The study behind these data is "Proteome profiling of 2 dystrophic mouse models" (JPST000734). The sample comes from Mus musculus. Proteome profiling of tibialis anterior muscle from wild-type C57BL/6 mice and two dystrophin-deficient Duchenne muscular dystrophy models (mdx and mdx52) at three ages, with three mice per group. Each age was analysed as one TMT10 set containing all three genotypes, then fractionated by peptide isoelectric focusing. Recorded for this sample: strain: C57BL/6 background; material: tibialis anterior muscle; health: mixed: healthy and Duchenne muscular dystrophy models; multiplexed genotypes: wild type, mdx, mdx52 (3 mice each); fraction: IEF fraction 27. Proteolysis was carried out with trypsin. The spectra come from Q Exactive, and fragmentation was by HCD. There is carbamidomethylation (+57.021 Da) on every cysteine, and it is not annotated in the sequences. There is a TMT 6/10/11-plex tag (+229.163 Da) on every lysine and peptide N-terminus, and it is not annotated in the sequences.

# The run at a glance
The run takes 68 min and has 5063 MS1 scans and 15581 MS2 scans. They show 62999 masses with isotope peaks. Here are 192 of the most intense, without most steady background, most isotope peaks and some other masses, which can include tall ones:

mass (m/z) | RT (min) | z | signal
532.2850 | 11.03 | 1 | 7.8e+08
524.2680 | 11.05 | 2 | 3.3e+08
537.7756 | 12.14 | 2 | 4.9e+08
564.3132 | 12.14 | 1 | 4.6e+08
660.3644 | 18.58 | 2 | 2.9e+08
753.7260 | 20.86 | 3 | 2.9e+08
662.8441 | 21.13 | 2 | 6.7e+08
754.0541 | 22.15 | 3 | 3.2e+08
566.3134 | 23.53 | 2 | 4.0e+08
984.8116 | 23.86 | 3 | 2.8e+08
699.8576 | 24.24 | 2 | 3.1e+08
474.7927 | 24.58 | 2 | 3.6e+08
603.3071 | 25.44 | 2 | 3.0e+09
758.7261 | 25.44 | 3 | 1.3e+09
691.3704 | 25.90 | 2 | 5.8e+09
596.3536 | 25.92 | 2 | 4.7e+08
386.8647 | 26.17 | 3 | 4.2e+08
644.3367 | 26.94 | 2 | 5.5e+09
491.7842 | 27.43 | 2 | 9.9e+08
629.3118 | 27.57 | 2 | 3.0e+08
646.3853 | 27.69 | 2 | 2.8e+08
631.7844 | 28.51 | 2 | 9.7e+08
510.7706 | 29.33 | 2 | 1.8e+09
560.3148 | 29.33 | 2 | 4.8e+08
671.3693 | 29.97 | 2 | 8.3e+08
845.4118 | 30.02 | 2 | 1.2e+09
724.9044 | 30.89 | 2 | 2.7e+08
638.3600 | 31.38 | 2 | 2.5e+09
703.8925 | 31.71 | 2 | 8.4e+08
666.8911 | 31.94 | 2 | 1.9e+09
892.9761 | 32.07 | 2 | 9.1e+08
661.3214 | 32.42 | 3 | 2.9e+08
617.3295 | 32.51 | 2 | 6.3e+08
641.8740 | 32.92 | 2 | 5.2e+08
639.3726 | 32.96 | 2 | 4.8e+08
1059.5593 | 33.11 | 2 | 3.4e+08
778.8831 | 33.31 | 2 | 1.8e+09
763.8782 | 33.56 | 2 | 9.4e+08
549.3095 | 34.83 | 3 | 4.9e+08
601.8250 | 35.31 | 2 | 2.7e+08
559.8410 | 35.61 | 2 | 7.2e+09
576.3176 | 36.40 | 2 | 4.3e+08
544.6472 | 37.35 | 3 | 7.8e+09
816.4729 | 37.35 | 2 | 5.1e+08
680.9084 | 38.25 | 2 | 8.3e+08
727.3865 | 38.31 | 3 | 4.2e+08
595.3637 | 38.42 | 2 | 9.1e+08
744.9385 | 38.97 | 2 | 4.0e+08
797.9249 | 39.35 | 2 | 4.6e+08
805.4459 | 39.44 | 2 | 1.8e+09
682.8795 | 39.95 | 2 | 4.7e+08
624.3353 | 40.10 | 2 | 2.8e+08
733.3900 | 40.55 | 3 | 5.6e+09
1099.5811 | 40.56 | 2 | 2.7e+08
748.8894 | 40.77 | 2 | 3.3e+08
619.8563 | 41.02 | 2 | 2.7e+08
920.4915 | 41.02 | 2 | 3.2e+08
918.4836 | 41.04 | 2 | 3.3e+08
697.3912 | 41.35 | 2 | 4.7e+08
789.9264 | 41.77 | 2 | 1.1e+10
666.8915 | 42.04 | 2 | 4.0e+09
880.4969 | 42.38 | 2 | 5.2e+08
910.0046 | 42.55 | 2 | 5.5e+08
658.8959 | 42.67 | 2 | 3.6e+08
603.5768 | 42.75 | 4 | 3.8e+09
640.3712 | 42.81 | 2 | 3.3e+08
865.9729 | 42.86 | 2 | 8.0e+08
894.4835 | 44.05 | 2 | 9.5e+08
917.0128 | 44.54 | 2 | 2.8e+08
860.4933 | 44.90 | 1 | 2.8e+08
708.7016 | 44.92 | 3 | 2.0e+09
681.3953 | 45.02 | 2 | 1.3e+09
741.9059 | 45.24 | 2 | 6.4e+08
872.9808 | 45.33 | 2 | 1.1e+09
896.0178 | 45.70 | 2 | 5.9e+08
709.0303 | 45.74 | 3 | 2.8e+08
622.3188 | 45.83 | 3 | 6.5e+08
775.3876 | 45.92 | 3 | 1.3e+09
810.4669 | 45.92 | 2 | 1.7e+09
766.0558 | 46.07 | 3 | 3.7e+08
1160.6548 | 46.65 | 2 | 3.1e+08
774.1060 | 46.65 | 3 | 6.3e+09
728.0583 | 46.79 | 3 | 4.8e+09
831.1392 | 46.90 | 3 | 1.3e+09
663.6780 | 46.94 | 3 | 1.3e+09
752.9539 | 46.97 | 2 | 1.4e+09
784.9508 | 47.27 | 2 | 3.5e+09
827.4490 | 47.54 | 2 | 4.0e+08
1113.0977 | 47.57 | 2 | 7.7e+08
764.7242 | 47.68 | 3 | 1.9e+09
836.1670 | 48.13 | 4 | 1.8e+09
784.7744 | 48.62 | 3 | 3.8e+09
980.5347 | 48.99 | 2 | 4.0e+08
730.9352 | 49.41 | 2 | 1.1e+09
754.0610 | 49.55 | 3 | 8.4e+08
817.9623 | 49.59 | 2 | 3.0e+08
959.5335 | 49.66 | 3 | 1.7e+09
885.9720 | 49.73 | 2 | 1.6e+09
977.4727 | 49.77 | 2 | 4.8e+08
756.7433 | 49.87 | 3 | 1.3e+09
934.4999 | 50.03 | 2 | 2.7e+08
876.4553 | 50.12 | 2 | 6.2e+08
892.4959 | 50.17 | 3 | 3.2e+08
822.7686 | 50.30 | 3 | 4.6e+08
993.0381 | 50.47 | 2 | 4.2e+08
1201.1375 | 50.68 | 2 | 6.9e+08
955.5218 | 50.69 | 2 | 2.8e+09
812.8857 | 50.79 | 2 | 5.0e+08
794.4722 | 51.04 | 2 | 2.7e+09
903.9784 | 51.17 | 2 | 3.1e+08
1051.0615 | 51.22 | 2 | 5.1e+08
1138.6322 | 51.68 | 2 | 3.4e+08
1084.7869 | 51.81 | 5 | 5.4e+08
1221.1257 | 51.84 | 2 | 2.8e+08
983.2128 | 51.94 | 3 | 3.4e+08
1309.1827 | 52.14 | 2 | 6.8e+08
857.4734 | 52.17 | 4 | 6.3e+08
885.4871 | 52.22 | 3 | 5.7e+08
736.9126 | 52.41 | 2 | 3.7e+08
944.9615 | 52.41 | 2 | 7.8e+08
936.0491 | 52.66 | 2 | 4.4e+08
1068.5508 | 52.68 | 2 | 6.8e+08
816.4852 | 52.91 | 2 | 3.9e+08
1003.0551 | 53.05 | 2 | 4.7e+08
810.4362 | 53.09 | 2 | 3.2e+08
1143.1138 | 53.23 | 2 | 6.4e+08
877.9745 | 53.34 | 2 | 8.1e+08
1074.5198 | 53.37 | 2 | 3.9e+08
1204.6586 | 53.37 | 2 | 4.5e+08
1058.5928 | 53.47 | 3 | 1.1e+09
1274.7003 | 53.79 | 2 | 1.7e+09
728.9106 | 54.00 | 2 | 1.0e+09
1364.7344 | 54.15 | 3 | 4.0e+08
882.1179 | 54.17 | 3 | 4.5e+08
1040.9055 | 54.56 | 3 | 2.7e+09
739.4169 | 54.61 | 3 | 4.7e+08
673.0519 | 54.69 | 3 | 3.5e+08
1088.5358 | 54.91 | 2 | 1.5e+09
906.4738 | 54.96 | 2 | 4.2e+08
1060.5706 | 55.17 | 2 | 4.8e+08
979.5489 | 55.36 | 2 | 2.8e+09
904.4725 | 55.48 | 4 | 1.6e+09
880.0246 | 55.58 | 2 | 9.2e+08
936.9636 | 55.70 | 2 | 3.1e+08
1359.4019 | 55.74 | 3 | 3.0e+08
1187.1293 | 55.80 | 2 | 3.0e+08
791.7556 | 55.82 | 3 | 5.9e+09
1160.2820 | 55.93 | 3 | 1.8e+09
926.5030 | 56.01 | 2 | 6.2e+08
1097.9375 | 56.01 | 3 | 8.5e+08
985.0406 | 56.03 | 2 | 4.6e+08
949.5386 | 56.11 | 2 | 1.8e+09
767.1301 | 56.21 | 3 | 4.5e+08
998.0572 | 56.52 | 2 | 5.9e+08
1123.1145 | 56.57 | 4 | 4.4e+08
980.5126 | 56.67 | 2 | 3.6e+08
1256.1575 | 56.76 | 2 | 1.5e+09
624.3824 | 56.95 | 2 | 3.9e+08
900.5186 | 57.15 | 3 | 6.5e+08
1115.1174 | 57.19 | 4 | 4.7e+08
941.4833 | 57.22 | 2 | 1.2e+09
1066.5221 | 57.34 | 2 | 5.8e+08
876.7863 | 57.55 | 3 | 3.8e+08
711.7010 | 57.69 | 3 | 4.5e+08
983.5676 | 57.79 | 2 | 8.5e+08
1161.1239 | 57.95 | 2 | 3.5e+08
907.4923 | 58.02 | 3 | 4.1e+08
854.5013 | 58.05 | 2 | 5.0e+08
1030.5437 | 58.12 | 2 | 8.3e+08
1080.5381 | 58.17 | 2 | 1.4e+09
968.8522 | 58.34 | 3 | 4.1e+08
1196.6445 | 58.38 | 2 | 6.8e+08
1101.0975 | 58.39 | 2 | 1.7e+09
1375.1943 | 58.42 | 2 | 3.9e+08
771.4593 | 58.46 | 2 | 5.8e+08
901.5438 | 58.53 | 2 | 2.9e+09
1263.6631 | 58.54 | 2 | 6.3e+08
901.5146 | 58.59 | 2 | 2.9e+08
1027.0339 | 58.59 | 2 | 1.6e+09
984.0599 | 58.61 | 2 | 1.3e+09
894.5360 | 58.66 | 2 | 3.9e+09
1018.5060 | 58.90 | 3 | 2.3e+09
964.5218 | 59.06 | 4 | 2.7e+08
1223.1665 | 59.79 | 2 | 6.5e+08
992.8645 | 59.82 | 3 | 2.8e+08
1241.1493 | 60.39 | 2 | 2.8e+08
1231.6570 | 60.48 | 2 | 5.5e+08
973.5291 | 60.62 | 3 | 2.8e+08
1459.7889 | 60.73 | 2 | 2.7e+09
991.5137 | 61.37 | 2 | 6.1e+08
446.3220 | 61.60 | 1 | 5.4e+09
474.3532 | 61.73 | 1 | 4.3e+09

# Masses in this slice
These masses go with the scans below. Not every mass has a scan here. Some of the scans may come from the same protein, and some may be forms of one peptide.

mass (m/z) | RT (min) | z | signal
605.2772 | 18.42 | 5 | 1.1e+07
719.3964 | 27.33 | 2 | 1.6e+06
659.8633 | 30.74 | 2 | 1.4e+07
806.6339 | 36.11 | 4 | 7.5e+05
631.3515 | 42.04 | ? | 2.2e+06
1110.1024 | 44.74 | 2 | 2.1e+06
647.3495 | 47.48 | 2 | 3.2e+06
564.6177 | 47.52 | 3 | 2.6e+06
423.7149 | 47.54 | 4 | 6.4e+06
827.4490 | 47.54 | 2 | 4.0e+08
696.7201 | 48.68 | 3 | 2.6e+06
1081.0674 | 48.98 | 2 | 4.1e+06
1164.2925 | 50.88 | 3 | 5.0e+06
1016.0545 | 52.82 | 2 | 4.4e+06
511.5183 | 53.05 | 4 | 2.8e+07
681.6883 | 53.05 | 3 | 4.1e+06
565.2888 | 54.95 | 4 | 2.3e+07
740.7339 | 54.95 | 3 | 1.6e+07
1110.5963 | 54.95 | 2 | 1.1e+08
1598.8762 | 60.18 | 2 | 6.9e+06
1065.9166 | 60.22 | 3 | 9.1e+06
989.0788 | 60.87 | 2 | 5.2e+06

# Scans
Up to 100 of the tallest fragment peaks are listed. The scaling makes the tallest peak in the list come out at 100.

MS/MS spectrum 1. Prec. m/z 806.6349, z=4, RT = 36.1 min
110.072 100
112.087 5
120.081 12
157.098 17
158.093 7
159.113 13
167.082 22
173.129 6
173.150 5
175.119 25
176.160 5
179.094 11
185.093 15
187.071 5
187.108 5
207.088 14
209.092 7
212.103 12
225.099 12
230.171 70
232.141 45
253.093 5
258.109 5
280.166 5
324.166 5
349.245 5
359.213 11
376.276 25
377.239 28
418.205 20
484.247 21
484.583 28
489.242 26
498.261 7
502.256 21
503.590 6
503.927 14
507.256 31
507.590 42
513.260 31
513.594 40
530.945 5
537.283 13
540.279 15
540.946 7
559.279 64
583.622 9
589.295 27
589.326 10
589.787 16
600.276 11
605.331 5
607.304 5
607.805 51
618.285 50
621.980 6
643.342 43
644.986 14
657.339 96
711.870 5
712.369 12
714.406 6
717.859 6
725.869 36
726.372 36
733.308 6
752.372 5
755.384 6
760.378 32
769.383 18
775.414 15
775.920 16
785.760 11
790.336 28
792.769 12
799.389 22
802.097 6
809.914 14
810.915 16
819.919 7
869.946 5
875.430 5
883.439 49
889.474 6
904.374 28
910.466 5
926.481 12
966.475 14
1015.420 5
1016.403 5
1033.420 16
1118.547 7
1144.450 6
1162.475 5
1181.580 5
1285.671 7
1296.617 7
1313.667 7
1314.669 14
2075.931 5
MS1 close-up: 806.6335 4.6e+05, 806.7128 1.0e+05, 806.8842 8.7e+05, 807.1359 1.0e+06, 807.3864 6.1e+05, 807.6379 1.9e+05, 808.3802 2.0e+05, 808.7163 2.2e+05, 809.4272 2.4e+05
Fragment assignments: y1 +R 175.119, y2 +G 232.141, y4 +GE 418.205, y5 +A 489.242, y6 +E 618.285, y7 +D 733.308, y8 +G 790.336, y9 +N 904.374, y10 +E 1033.420, b1 +F 377.239, b6²⁺ 502.256, b7²⁺ +N 559.279, b8²⁺ +P 607.805, b9 +V 1313.667, b9²⁺ 657.339, b10²⁺ +H 725.869, b10³⁺ 484.247, b11²⁺ +S 769.383, b11³⁺ 513.260, b13²⁺ +VE 883.439, b13³⁺ 589.295, y1-NH3 158.093, y6-H2O 600.276, y11-NH3 1144.450, b11-H2O²⁺ 760.378, b12-H2O²⁺ 809.914, b15-H2O²⁺ 966.475, a1 349.245, a9 1285.671, PS-CO internal 157.098, SV-CO internal 159.113, PS-H2O internal 167.082, PS internal 185.093, GE internal 187.071, SV internal 187.108, HS-H2O internal 207.088, NP internal 212.103, HS internal 225.099, QE internal 258.109, VHS internal 324.166, imm. H 110.072, imm. R-NH3 112.087, imm. F 120.081, cleaved tag 230.171, b10³⁺ isotope 484.583, b11³⁺ isotope 513.594, b10²⁺ isotope 726.372
Peptide call: FPDREENPVHSVEPSIQENGDEAGEGR
How sure: secure
Protein: Vigilin (Hdlbp, Q8VDJ3)

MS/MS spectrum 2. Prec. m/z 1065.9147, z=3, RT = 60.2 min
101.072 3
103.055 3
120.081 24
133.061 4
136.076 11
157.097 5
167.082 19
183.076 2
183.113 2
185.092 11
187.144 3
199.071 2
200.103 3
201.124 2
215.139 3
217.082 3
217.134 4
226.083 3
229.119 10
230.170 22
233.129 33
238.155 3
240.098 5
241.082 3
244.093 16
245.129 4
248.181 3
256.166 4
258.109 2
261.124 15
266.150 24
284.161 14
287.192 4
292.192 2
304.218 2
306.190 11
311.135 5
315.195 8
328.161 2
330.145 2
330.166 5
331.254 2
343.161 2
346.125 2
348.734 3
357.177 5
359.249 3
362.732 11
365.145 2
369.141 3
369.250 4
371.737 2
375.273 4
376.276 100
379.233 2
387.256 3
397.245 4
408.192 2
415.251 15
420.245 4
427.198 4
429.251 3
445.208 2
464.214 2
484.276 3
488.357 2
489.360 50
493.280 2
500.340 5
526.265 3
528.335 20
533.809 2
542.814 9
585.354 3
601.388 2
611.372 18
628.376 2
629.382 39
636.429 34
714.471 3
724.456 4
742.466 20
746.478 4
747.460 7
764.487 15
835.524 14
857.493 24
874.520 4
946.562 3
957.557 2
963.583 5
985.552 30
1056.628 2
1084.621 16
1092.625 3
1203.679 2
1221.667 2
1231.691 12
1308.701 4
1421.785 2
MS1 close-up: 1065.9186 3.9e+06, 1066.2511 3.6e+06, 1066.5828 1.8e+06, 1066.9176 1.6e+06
Fragment assignments: y1 +K 376.276, y2 +L 489.360, y3 +F 636.429, y4 +Q 764.487, y5 +A 835.524, y6 +Q 963.583, y7 +E 1092.625, y8 +E 1221.667, y9 +S 1308.701, y10 +L 1421.785, b1 +G 287.192, b2 +Q 415.251, b3 +L 528.335, b4 +T 629.382, b5 +I 742.466, b6 +D 857.493, b7 +Q 985.552, b8 +V 1084.621, b9 +F 1231.691, y1-NH3 359.249, y4-H2O 746.478, y4-NH3 747.460, y6-NH3 946.562, b4-H2O 611.372, b5-H2O 724.456, a2 387.256, a3 500.340, a4 601.388, a5 714.471, a7 957.557, a8 1056.628, PS-CO internal 157.097, PS-H2O internal 167.082, LS-H2O internal 183.113, PS internal 185.092, LT-CO internal 187.144, SE-H2O internal 199.071, QA internal 200.103, LS internal 201.124, LT internal 215.139, SE internal 217.082, FP-CO internal 217.134, ID internal 229.119, PY-CO internal 233.129, EQ-H2O internal 240.098, DQ internal 244.093, FP internal 245.129, EQ internal 258.109, PY internal 261.124, PSV-H2O internal 266.150, PSV internal 284.161, QAQ internal 328.161, TID internal 330.166, DQV internal 343.161, SEE internal 346.125, IDQ internal 357.177, PSVL internal 397.245, FPY internal 408.192, PYPS internal 445.208, PSVLS internal 484.276, imm. Q 101.072, imm. F 120.081, imm. Y 136.076, cleaved tag 230.170
Peptide call: GQLTIDQVFPYPSVLSEEQAQFLK
How sure: secure
Protein: Very long-chain specific acyl-CoA dehydrogenase, mitochondrial (Acadvl, P50544)

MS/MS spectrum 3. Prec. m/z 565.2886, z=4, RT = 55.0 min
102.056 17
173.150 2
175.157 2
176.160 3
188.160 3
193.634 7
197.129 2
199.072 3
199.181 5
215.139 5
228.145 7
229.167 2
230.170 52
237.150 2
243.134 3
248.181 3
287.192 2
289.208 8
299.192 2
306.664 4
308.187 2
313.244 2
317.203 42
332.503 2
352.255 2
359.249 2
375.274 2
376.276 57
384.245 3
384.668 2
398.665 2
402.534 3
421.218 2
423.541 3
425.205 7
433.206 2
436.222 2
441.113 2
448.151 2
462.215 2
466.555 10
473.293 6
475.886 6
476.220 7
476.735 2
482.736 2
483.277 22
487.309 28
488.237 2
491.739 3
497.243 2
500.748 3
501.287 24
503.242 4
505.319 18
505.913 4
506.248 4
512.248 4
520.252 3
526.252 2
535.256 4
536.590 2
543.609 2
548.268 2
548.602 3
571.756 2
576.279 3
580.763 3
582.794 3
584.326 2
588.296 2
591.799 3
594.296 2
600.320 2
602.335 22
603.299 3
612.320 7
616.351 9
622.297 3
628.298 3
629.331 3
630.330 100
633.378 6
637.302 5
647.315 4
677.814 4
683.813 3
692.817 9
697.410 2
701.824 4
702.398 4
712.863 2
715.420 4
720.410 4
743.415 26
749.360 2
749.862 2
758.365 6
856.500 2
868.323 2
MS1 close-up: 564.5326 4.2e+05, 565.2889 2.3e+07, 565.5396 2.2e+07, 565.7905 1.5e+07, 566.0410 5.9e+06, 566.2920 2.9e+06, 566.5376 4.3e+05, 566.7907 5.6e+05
Fragment assignments: y1 +K 376.276, y2 +E 505.319, y3 +Q 633.378, y4 +S 720.410, y6²⁺ +E[+37.9469]L 500.748, y7²⁺ +C 580.763, y8²⁺ +I 637.302, y9²⁺ +E 701.824, y10²⁺ +L 758.365, b1 +S 317.203, b3 +PS 501.287, b4 +E 630.330, b5 +L 743.415, b6 +L 856.500, y1-NH3 359.249, y2-H2O 487.309, y3-NH3 616.351, y3-H2O²⁺ 308.187, y4-H2O 702.398, y6-H2O²⁺ 491.739, y7-H2O²⁺ 571.756, y8-H2O²⁺ 628.298, y9-H2O²⁺ 692.817, y10-H2O²⁺ 749.360, b3-H2O 483.277, b4-H2O 612.320, a1 289.208, a3 473.293, a4 602.335, a5 715.420, EL-CO internal 215.139, EL internal 243.134, ICE[+37.9469] internal 441.113, imm. E 102.056, cleaved tag 230.170, y10-H2O²⁺ isotope 749.862
Peptide call: SPSELLEICELSQEK, carrying a calcium ion in place of two protons (+37.947 Da) at an undetermined site
How sure: probable
Protein: N-lysine methyltransferase SMYD2 (Smyd2, Q8R5A0)

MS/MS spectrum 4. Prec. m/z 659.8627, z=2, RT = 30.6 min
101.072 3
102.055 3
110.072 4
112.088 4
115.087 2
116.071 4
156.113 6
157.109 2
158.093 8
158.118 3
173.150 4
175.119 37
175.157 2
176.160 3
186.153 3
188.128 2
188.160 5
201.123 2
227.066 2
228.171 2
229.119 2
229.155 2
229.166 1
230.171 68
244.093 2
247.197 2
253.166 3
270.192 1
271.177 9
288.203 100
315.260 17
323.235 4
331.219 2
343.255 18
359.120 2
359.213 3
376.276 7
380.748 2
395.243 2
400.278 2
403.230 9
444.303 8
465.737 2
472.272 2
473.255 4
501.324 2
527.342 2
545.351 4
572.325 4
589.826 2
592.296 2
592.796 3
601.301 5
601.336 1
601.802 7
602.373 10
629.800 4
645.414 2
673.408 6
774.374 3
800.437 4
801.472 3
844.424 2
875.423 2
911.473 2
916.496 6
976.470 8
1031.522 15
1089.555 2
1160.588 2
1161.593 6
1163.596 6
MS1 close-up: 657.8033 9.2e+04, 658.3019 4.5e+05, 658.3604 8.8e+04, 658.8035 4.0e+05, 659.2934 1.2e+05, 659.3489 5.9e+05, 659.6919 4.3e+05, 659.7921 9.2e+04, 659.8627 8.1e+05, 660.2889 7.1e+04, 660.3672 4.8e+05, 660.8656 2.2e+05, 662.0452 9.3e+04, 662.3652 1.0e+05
Fragment assignments: y1 +R 175.119, y2 +L 288.203, y3 +D 403.230, y7 774.374, y8 +T 875.423, y9 +T 976.470, b1 +I 343.255, b2 +T 444.303, b3 +T 545.351, b4 +G 602.373, b5 +A 673.408, b6 +Q 801.472, b7 +D 916.496, b8 +D 1031.522, y1-H2O 157.109, y1-NH3 158.093, y2-H2O 270.192, y2-NH3 271.177, b3-H2O 527.342, a1 315.260, a5 645.414, DL-CO internal 201.123, DL internal 229.119, QD internal 244.093, QDD internal 359.120, imm. Q 101.072, imm. R-NH3 112.088, cleaved tag 230.171
Peptide call: ITTGAQDDLR
How sure: secure
Protein: Mitochondrial inner membrane m-AAA protease component AFG3L2 (Afg3l2, Q8JZQ2) (or a close relative)

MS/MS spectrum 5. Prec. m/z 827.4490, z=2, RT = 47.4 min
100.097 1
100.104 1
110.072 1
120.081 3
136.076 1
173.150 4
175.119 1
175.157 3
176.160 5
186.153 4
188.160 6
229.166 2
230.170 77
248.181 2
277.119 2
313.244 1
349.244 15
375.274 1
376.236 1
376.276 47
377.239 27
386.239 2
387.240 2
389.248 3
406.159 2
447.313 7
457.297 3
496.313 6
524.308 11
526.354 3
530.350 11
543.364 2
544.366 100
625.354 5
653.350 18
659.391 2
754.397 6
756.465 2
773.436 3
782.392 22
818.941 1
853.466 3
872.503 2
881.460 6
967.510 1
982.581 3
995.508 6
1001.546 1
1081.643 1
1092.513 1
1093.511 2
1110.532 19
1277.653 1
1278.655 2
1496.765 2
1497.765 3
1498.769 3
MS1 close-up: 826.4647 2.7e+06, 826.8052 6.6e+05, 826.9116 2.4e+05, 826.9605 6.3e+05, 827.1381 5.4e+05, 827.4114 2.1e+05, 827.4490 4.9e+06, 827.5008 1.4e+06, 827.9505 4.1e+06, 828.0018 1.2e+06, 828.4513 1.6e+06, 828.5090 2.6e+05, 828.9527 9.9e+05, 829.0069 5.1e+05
Fragment assignments: y1 +K 376.276, y2 +A 447.313, y3 +P 544.366, y4 +D 659.391, y5 +N 773.436, y6 +V 872.503, y7 +E 1001.546, y9 +FE 1277.653, b1 +F 377.239, b2 +F 524.308, b3 +E 653.350, b4 +E 782.392, b5 +V 881.460, b6 +N 995.508, b7 +D 1110.532, y3-H2O 526.354, b7-H2O 1092.513, b7-NH3 1093.511, a1 349.244, a2 496.313, a3 625.354, a4 754.397, a5 853.466, a6 967.510, prec-NH3²⁺ 818.941, FE internal 277.119, FEE internal 406.159, imm. F 120.081, cleaved tag 230.170, y9 isotope 1278.655
Peptide call: FFEEVNDPAK
How sure: secure
Protein: Very long-chain specific acyl-CoA dehydrogenase, mitochondrial (Acadvl, P50544)

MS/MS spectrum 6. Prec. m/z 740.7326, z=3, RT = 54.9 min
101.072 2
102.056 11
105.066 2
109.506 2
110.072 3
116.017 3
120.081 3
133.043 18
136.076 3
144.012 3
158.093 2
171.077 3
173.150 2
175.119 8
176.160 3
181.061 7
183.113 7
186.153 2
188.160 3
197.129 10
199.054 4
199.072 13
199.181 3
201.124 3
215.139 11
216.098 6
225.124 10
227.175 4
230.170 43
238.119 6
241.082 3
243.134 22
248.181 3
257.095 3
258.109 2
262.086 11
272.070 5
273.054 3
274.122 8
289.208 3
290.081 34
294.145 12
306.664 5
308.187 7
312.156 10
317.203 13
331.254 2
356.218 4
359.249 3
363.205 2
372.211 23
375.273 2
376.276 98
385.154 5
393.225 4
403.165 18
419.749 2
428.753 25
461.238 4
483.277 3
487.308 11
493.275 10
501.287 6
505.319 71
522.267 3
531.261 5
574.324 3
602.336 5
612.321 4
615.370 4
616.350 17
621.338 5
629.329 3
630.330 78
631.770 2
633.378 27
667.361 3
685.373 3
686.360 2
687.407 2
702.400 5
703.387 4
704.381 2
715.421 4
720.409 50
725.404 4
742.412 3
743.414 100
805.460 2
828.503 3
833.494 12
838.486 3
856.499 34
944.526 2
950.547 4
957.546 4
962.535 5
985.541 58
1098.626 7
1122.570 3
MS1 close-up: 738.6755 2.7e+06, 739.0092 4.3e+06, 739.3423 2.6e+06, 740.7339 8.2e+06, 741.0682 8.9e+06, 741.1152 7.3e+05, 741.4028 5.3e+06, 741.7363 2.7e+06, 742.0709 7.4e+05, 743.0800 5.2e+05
Compared with scan 3, the neutral mass is about 37.95 Da lighter. Shared peaks include that scan's b3, b4, b5, b6, y1, y2, y3 and y4.
Fragment assignments: y1 +K 376.276, y2 +E 505.319, y3 +Q 633.378, y4 +S 720.409, y5 +L 833.494, y6 +E 962.535, y7 +C 1122.570, b1 +S 317.203, b3 +PS 501.287, b4 +E 630.330, b5 +L 743.414, b6 +L 856.499, b7 +E 985.541, b8 +I 1098.626, y1-NH3 359.249, y2-H2O 487.308, y3-H2O 615.370, y3-NH3 616.350, y3-H2O²⁺ 308.187, y4-H2O 702.400, y4-NH3 703.387, y6-H2O 944.526, b3-H2O 483.277, b4-H2O 612.321, b5-H2O 725.404, b6-H2O 838.486, a1 289.208, a4 602.336, a5 715.421, a6 828.503, a7 957.546, LS-H2O internal 183.113, LL-CO internal 199.181, LS internal 201.124, EL-CO internal 215.139, SQ internal 216.098, EL-H2O internal 225.124, LL internal 227.175, EL internal 243.134, QE internal 258.109, CE-CO internal 262.086, CE-H2O internal 272.070, IC internal 274.122, CE internal 290.081, ELL internal 356.218, EIC-H2O internal 385.154, EIC internal 403.165, imm. Q 101.072, imm. E 102.056, imm. C(cam) 133.043, cleaved tag 230.170
Peptide call: SPSELLEICELSQEK
How sure: secure
Protein: N-lysine methyltransferase SMYD2 (Smyd2, Q8R5A0)

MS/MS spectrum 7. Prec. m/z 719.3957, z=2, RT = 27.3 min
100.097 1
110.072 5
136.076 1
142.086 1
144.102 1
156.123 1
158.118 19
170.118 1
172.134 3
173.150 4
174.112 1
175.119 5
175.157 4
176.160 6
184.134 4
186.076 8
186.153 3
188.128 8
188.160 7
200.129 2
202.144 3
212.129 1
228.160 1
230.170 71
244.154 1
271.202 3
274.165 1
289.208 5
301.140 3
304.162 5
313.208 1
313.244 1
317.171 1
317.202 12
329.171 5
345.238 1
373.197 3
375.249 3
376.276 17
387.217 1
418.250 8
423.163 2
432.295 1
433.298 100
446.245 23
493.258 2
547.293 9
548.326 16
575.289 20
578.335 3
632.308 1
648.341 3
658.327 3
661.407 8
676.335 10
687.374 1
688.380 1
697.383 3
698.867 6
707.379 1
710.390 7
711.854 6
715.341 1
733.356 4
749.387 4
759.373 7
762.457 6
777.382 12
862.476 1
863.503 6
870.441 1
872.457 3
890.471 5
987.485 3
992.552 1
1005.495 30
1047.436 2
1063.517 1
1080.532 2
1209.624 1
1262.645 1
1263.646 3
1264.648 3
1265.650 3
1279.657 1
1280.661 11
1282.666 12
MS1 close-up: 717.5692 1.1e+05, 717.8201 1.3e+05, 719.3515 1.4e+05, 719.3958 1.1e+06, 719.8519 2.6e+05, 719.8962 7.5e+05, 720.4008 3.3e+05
Fragment assignments: y1 +K 376.276, y2 +G 433.298, y3 +D 548.326, y4 +I 661.407, y5 +T 762.457, y6 +T 863.503, y7 +E 992.552, b1 +S 317.202, b2 +E 446.245, b3 +E 575.289, b4 +T 676.335, b5 +T 777.382, b6 +I 890.471, b7 +D 1005.495, b4-H2O 658.327, b5-H2O 759.373, b6-H2O 872.457, b7-H2O 987.485, a1 289.208, a2 418.250, a3 547.293, a4 648.341, a5 749.387, a6 862.476, prec-H2O²⁺ 710.390, cleaved tag 230.170
Peptide call: SEETTIDGK
How sure: secure
Protein: Triadin (Trdn, E9Q9K5)

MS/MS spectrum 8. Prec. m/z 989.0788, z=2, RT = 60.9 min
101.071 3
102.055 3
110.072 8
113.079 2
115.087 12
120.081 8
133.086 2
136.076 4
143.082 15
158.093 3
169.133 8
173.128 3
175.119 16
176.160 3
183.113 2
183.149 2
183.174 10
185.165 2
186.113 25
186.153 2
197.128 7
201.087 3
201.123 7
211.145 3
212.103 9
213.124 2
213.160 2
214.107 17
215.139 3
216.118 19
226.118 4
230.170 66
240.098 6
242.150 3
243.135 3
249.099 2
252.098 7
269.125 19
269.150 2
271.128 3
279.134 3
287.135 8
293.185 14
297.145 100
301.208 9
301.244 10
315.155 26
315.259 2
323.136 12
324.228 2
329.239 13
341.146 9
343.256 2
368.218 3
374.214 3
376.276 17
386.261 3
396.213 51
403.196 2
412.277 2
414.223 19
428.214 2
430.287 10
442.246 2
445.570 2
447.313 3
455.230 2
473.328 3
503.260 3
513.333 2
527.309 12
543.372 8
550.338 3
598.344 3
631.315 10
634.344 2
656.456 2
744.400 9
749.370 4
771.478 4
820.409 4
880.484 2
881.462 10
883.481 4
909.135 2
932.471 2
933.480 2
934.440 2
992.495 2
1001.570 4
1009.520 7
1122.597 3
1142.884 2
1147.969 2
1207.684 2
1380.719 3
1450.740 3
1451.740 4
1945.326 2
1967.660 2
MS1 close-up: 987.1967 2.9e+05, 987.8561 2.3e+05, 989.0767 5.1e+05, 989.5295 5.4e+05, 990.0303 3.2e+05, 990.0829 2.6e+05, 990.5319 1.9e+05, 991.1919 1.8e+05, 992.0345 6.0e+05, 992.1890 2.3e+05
Fragment assignments: y1 +R 175.119, y4 +YVI 550.338, b1 +V 329.239, b2 +T 430.287, b3 +L 543.372, b4 +I 656.456, b5 +D 771.478, b7 +TE 1001.570, y1-NH3 158.093, b2-H2O 412.277, a1 301.244, imm. E 102.055, imm. Y 136.076, cleaved tag 230.170
Peptide call: VTLIDTELLAEYVIR
How sure: probable
Protein: Receptor-type tyrosine-protein phosphatase mu (Ptprm, P28828)

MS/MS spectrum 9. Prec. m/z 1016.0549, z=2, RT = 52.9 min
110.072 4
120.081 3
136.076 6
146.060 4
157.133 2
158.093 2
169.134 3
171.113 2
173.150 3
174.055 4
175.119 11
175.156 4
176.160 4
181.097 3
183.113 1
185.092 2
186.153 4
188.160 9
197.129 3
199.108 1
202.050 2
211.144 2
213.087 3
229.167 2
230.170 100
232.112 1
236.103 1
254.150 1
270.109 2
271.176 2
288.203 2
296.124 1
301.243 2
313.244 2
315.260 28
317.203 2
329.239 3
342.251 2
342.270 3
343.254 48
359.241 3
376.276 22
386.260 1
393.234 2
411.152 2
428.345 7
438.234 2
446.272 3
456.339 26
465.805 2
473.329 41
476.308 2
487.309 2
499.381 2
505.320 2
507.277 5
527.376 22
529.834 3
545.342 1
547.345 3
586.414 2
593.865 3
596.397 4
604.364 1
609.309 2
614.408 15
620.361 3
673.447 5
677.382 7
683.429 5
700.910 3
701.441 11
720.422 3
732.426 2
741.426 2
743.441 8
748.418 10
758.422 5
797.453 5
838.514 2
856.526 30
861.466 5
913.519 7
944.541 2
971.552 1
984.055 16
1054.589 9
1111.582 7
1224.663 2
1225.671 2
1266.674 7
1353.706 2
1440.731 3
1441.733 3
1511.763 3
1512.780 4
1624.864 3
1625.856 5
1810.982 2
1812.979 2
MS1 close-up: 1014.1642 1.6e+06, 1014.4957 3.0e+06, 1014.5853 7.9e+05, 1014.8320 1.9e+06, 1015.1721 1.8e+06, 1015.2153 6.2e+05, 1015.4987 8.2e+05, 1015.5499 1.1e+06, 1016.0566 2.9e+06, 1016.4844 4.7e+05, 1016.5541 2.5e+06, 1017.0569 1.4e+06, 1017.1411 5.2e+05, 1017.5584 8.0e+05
Fragment assignments: y1 +R 175.119, y2 +L 288.203, y3 +A 359.241, y4 +S 446.272, y5 +V 545.342, y7 +PT 743.441, y8 +L 856.526, y9 +D 971.552, b1 +I 343.254, b2 +I 456.339, b3 +A 527.376, b4 +S 614.408, b5 +S 701.441, b7 +PD 913.519, y1-NH3 158.093, y2-NH3 271.176, y8-H2O 838.514, y10-CH4SO 1054.589, y12-CH4SO 1266.674, y13-CH4SO 1353.706, y14-CH4SO 1440.731, y15-CH4SO 1511.763, y16-CH4SO 1624.864, b4-H2O 596.397, b5-H2O 683.429, b9-CH4SO 1111.582, b10-CH4SO 1224.663, a1 315.260, a2 428.345, a3 499.381, a4 586.414, a5 673.447, prec-CH4SO²⁺ 984.055, cleaved tag 230.170, b10-CH4SO isotope 1225.671, y14-CH4SO isotope 1441.733, y16-CH4SO isotope 1625.856
Peptide call: IIASSPDM[+15.9949]DLPTVSALR
How sure: secure
Protein: Pyrroline-5-carboxylate reductase 2 (Pycr2, Q922Q4)

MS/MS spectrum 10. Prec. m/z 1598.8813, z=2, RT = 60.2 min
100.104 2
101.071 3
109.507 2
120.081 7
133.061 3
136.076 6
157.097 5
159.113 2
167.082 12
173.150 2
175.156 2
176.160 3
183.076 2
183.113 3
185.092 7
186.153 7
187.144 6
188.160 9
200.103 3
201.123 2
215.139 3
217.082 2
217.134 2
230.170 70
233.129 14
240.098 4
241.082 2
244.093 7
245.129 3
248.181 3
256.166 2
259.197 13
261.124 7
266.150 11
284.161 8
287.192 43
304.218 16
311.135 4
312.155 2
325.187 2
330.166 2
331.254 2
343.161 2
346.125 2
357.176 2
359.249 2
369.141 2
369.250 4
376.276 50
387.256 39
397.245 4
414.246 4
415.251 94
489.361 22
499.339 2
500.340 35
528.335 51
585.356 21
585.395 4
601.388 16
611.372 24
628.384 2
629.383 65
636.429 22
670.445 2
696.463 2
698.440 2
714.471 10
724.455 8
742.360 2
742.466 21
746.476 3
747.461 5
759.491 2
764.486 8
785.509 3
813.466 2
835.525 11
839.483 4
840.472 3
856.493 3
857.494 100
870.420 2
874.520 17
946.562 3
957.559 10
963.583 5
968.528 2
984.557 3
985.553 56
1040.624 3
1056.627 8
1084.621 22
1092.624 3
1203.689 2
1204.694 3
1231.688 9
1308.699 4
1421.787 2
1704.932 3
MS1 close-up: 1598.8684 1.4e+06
Fragment assignments: y1 +K 376.276, y2 +L 489.361, y3 +F 636.429, y4 +Q 764.486, y5 +A 835.525, y6 +Q 963.583, y7 +E 1092.624, y9 +SE 1308.699, y10 +L 1421.787, y13 +PSV 1704.932, b1 +G 287.192, b2 +Q 415.251, b3 +L 528.335, b4 +T 629.383, b5 +I 742.466, b6 +D 857.494, b7 +Q 985.553, b8 +V 1084.621, b9 +F 1231.688, y1-NH3 359.249, y4-H2O 746.476, y4-NH3 747.461, y6-NH3 946.562, b2-H2O 397.245, b4-H2O 611.372, b5-H2O 724.455, b6-H2O 839.483, b6-NH3 840.472, b7-NH3 968.528, a1 259.197, a2 387.256, a3 500.340, a4 601.388, a5 714.471, a7 957.559, a8 1056.627, a9 1203.689, PS-CO internal 157.097, PS-H2O internal 167.082, LS-H2O internal 183.113, PS internal 185.092, LT-CO internal 187.144, QA internal 200.103, LS internal 201.123, LT internal 215.139, SE internal 217.082, FP-CO internal 217.134, PY-CO internal 233.129, DQ internal 244.093, FP internal 245.129, PY internal 261.124, PSV-H2O internal 266.150, PSV internal 284.161, TID-H2O internal 312.155, TID internal 330.166, DQV internal 343.161, SEE internal 346.125, IDQ internal 357.176, imm. Q 101.071, imm. F 120.081, imm. Y 136.076, cleaved tag 230.170, a9 isotope 1204.694
Peptide call: GQLTIDQVFPYPSVLSEEQAQFLK picked at isotope +1
How sure: secure
Protein: Very long-chain specific acyl-CoA dehydrogenase, mitochondrial (Acadvl, P50544)

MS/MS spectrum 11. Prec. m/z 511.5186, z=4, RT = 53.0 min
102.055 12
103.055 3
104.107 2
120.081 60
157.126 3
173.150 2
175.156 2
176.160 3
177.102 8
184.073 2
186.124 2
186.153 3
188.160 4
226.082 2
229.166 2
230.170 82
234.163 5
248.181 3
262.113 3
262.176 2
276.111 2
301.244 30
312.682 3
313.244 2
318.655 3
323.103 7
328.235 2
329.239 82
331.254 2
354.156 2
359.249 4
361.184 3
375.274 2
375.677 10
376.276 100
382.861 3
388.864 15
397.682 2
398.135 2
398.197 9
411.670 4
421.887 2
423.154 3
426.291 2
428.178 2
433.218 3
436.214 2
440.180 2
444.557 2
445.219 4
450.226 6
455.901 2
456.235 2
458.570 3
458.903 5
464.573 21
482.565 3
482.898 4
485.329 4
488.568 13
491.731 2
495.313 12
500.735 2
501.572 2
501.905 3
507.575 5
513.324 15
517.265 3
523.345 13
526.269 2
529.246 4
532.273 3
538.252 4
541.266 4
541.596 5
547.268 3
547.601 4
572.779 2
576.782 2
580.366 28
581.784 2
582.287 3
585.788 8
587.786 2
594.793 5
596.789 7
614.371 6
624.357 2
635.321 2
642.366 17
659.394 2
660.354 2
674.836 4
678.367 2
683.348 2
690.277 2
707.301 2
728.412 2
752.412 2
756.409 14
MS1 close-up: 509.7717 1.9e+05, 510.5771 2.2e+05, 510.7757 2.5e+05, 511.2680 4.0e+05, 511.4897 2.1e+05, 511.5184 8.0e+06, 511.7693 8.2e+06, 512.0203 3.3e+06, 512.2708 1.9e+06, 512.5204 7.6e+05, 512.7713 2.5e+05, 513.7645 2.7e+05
Fragment assignments: y1 +K 376.276, y2 +F 523.345, y2²⁺ 262.176, y3 +G 580.366, y5 +GD 752.412, y8²⁺ +GE[+37.9469]V 538.252, y9²⁺ +L 594.793, b1 +V 329.239, b2 +P 426.291, b3 +S 513.324, b4 +E 642.366, b5 +N 756.409, y1-NH3 359.249, y4-NH3 678.367, y7-H2O²⁺ 500.735, y8-H2O²⁺ 529.246, y9-H2O²⁺ 585.788, y10-H2O²⁺ 635.321, b3-H2O 495.313, b4-H2O 624.357, a1 301.244, a3 485.329, a4 614.371, a5 728.412, PSEN internal 428.178, imm. E 102.055, imm. F 120.081, cleaved tag 230.170
Peptide call: VPSENVLGEVGDGFK + a calcium ion in place of two protons (+37.947 Da) (site open)
How sure: probable
Protein: Very long-chain specific acyl-CoA dehydrogenase, mitochondrial (Acadvl, P50544)

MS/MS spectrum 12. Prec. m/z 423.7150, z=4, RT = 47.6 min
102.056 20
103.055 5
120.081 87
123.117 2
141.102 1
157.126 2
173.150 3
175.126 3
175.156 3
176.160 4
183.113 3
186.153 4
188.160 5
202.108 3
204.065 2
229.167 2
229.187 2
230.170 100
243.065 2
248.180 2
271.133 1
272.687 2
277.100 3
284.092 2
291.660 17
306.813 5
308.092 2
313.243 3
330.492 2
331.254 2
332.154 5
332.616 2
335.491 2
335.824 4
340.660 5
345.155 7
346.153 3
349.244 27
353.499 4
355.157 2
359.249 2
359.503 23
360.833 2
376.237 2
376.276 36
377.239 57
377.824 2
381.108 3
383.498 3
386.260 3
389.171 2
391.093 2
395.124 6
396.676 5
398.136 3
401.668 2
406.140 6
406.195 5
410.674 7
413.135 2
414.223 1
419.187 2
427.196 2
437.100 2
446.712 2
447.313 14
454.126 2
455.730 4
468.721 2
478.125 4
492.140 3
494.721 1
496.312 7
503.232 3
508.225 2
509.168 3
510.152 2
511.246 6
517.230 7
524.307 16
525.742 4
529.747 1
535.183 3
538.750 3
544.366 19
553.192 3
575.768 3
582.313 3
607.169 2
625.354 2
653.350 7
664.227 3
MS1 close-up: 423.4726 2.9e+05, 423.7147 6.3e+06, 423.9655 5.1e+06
Compared with scan 5, this peptide measures about 37.95 Da heavier. Shared peaks include that scan's b1, b2, b3, y1, y2 and y3.
Fragment assignments: y1 +K 376.276, y2 +A 447.313, y3 +P 544.366, y3²⁺ 272.687, y5²⁺ +ND[+37.9469] 406.195, y6²⁺ +V 455.730, b1 +F 377.239, b2 +F 524.307, b3 +E 653.350, y1-NH3 359.249, y4-NH3²⁺ 340.660, y7-H2O²⁺ 511.246, y8-H2O²⁺ 575.768, a1 349.244, a2 496.312, a3 625.354, imm. E 102.056, imm. F 120.081, cleaved tag 230.170
Peptide call: FFEEVNDPAK and a calcium ion in place of two protons (+37.947 Da), position not fixed by the fragments
How sure: probable
Protein: Very long-chain specific acyl-CoA dehydrogenase, mitochondrial (Acadvl, P50544)

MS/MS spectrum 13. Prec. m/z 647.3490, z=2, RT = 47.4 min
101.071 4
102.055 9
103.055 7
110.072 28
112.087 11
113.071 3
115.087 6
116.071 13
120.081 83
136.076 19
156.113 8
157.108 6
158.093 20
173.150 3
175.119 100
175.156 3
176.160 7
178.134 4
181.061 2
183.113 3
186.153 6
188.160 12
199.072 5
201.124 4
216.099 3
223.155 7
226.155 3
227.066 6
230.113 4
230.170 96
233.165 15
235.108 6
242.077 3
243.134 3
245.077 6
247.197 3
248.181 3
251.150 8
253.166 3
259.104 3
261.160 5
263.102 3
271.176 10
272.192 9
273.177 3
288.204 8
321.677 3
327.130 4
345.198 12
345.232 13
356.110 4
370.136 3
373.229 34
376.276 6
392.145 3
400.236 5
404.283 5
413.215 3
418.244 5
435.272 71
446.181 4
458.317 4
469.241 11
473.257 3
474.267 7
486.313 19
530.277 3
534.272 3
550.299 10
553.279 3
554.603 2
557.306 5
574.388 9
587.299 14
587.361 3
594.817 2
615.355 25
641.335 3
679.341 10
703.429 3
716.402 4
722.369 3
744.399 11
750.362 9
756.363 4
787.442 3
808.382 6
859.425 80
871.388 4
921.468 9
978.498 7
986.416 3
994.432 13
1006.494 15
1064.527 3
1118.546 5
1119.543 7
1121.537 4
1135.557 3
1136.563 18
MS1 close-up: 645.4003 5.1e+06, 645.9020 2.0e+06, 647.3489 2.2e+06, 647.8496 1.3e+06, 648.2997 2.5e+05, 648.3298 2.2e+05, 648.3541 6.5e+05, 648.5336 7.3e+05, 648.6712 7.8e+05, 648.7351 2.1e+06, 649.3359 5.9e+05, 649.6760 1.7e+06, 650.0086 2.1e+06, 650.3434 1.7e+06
Fragment assignments: y1 +R 175.119, y2 +I 288.204, y3 +F 435.272, y4 +D 550.299, y5 +E 679.341, y6 +E 808.382, y7 +L 921.468, b1 +E[+14.0157] 373.229, b2 +L 486.313, b3 +E 615.355, b4 +E 744.399, b5 +D 859.425, b6 +F 1006.494, y1-H2O 157.108, y1-NH3 158.093, y2-NH3 271.176, y3-NH3 418.244, a1 345.232, a2 458.317, a3 587.361, a4 716.402, a6 978.498, ED-H2O internal 227.066, FI-CO internal 233.165, DF-CO internal 235.108, LE internal 243.134, ED internal 245.077, FI internal 261.160, DF internal 263.102, EDF internal 392.145, imm. E 102.055, imm. R-NH3 112.087, imm. F 120.081, cleaved tag 230.170
Peptide call: E[+14.0157]LEEDFIR
How sure: probable
Protein: Coactosin-like protein (Cotl1, Q9CQI6)

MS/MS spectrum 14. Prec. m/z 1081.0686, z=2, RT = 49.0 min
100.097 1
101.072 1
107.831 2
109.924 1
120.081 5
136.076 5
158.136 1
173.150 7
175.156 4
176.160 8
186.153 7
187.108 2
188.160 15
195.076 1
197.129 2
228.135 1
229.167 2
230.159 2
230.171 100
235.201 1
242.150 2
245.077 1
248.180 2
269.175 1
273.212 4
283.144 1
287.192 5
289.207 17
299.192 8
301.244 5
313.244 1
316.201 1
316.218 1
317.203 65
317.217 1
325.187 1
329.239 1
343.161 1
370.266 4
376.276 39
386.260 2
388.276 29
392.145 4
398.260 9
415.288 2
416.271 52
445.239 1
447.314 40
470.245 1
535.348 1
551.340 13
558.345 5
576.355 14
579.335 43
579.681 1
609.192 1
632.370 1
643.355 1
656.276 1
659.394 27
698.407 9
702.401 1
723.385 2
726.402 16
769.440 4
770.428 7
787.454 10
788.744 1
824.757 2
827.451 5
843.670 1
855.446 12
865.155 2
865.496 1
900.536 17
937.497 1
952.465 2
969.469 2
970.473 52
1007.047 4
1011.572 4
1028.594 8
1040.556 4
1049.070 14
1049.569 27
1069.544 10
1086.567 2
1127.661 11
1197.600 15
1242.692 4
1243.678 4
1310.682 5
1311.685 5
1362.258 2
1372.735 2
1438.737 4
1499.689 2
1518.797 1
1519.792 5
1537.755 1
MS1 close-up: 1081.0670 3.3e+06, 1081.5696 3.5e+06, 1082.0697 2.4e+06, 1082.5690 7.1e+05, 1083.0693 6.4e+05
Fragment assignments: y1 +K 376.276, y2 +A 447.314, y3 +E 576.355, y4 +M[+15.9949] 723.385, b1 +S 317.203, b2 +V 416.271, b3 +Y 579.335, b4 +F 726.402, b5 +E 855.446, b6 +D 970.473, b7 +V 1069.544, b8 +Q 1197.600, b9 +L 1310.682, b10 +Q 1438.737, y3-H2O 558.345, y4-CH4SO 659.394, y5-CH4SO 787.454, y6-CH4SO 900.536, y7-CH4SO 1028.594, y8-CH4SO 1127.661, y9-CH4SO 1242.692, y11-CH4SO 1518.797, b2-H2O 398.260, b6-H2O 952.465, a1 289.207, a2 388.276, a3 551.340, a4 698.407, a5 827.451, prec-CH4SO²⁺ 1049.070, VQ internal 228.135, QL internal 242.150, ED internal 245.077, DVQ internal 343.161, FED internal 392.145, imm. Q 101.072, imm. F 120.081, imm. Y 136.076, cleaved tag 230.171, prec-CH4SO²⁺ isotope 1049.569, b9 isotope 1311.685
Peptide call: SVYFEDVQLQM[+15.9949]EAK
How sure: secure
Protein: Eukaryotic elongation factor 2 kinase (Eef2k, O08796)

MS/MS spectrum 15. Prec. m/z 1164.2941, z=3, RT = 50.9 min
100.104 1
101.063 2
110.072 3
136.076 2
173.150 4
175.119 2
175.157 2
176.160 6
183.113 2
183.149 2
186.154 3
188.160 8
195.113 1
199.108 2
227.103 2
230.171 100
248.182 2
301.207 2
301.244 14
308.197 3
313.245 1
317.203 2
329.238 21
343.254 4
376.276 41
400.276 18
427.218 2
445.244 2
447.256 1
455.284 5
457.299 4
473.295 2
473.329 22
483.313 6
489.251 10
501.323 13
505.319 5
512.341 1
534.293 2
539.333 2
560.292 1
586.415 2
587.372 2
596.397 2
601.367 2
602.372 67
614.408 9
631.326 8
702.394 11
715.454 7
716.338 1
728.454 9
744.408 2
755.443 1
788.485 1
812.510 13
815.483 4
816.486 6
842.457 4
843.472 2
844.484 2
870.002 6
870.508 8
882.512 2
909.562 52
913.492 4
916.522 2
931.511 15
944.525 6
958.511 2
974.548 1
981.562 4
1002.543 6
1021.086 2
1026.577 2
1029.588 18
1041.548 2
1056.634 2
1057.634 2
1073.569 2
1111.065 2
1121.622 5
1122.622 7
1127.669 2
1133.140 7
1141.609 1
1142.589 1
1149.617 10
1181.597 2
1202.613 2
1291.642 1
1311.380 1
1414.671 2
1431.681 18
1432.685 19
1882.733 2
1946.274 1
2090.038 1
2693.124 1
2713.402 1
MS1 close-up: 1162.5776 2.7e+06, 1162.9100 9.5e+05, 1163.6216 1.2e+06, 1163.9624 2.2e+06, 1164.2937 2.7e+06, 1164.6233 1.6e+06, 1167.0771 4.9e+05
Fragment assignments: y1 +K 376.276, y2 +E 505.319, y3 +P 602.372, y4 +L 715.454, y5 +P 812.510, y6 +P 909.562, y6²⁺ 455.284, y7 +F 1056.634, y8 +A 1127.669, y14²⁺ 1029.588, b1 +V 329.238, b2 +A 400.276, b3 +T 501.323, b4 +L 614.408, b5 +N 728.454, b6 +S 815.483, b7 +E 944.525, b8 +E 1073.569, b9 +E 1202.613, b11 +ND 1431.681, b17²⁺ 1181.597, b3-H2O 483.313, b4-H2O 596.397, a1 301.244, a3 473.329, a4 586.415, PP internal 195.113, PT internal 199.108, PE internal 227.103, PPL internal 308.197, KD internal 473.295, PPLPE internal 534.293, PPTYK internal 816.486, PPTYKD internal 931.511, imm. Y 136.076, cleaved tag 230.171, y7 isotope 1057.634, b11 isotope 1432.685
Peptide call: VATLNSEEENDPPTYKDAFPPLPEK picked at isotope +2
How sure: secure
Protein: Vigilin (Hdlbp, Q8VDJ3)

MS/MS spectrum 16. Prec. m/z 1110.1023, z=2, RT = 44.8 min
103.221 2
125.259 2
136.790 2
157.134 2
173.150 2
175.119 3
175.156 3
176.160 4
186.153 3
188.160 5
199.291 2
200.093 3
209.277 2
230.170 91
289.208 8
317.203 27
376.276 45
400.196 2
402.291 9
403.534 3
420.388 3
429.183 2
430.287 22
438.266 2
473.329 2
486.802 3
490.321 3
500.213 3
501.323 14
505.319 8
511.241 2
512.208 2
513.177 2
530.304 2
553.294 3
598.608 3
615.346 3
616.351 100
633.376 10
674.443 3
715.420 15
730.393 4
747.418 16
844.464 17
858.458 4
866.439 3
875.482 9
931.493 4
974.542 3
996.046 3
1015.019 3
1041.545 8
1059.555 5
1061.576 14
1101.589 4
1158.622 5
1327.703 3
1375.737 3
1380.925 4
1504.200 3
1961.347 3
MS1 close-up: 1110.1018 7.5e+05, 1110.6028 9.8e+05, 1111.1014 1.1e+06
Fragment assignments: y1 +K 376.276, y2 +E 505.319, y3 +Q 633.376, y4 +N 747.418, y5 +Q 875.482, y6 +V 974.542, y7 +S 1061.576, y10 +SQV 1375.737, b1 +S 317.203, b2 +L 430.287, b3 +A 501.323, b4 +D 616.351, b5 +V 715.420, b6 +E 844.464, b7 +S 931.493, b8 +Q 1059.555, b9 +V 1158.622, y4-NH3 730.393, y5-NH3 858.458, b8-H2O 1041.545, b11-NH3 1327.703, a1 289.208, a2 402.291, a3 473.329, prec-NH3²⁺ 1101.589, QNQE internal 500.213, cleaved tag 230.170
Peptide call: SLADVESQVSVQNQEK
How sure: secure
Protein: Golgb1 protein (Golgb1, B2RWW2)

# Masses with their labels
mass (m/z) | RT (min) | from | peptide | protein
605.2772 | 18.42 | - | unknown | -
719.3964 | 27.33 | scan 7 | SEETTIDGK | Trdn
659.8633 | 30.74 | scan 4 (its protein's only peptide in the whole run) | ITTGAQDDLR | Afg3l2 (or a close relative) (rests on one peptide)
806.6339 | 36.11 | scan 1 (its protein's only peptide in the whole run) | FPDREENPVHSVEPSIQENGDEAGEGR | Hdlbp (rests on one peptide)
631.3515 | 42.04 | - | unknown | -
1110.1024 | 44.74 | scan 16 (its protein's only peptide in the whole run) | SLADVESQVSVQNQEK | Golgb1 (rests on one peptide)
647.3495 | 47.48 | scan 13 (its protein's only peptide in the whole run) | E[+14.0157]LEEDFIR | Cotl1 (rests on one peptide)
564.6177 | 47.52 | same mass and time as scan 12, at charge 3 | FFEEVNDPAK, carrying a calcium ion in place of two protons (+37.947 Da) at an undetermined site | Acadvl
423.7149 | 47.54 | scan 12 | FFEEVNDPAK and a calcium ion in place of two protons (+37.947 Da), position not fixed by the fragments | Acadvl
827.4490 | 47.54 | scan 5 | FFEEVNDPAK | Acadvl
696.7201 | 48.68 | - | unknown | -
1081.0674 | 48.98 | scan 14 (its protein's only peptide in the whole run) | SVYFEDVQLQM[+15.9949]EAK | Eef2k (rests on one peptide)
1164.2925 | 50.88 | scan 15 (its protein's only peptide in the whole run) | VATLNSEEENDPPTYKDAFPPLPEK picked at isotope +2 | Hdlbp (rests on one peptide)
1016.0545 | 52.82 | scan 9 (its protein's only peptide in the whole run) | IIASSPDM[+15.9949]DLPTVSALR | Pycr2 (rests on one peptide)
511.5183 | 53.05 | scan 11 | VPSENVLGEVGDGFK, carrying a calcium ion in place of two protons (+37.947 Da) at an undetermined site | Acadvl
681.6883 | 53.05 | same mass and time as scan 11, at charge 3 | VPSENVLGEVGDGFK + a calcium ion in place of two protons (+37.947 Da) (site open) | Acadvl
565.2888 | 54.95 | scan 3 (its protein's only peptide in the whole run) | SPSELLEICELSQEK plus a calcium ion in place of two protons (+37.947 Da), site not determined | Smyd2 (rests on one peptide)
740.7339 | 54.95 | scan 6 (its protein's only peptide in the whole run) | SPSELLEICELSQEK | Smyd2 (rests on one peptide)
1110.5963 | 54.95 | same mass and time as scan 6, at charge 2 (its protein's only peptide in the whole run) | SPSELLEICELSQEK | Smyd2 (rests on one peptide)
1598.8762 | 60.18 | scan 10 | GQLTIDQVFPYPSVLSEEQAQFLK picked at isotope +1 | Acadvl
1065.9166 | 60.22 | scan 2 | GQLTIDQVFPYPSVLSEEQAQFLK | Acadvl
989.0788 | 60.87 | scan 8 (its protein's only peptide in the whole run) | VTLIDTELLAEYVIR | Ptprm (rests on one peptide)

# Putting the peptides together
- Scans 1 and 15: 2 peptides of Vigilin (Hdlbp, Q8VDJ3). These scans cover residues 26-50 and 909-935 of its 1268 residues.
- Scans 2, 5, 10, 11 and 12: 3 peptides of Very long-chain specific acyl-CoA dehydrogenase, mitochondrial (Acadvl, P50544). These scans cover residues 81-104, 113-122 and 318-332 of its 656 residues.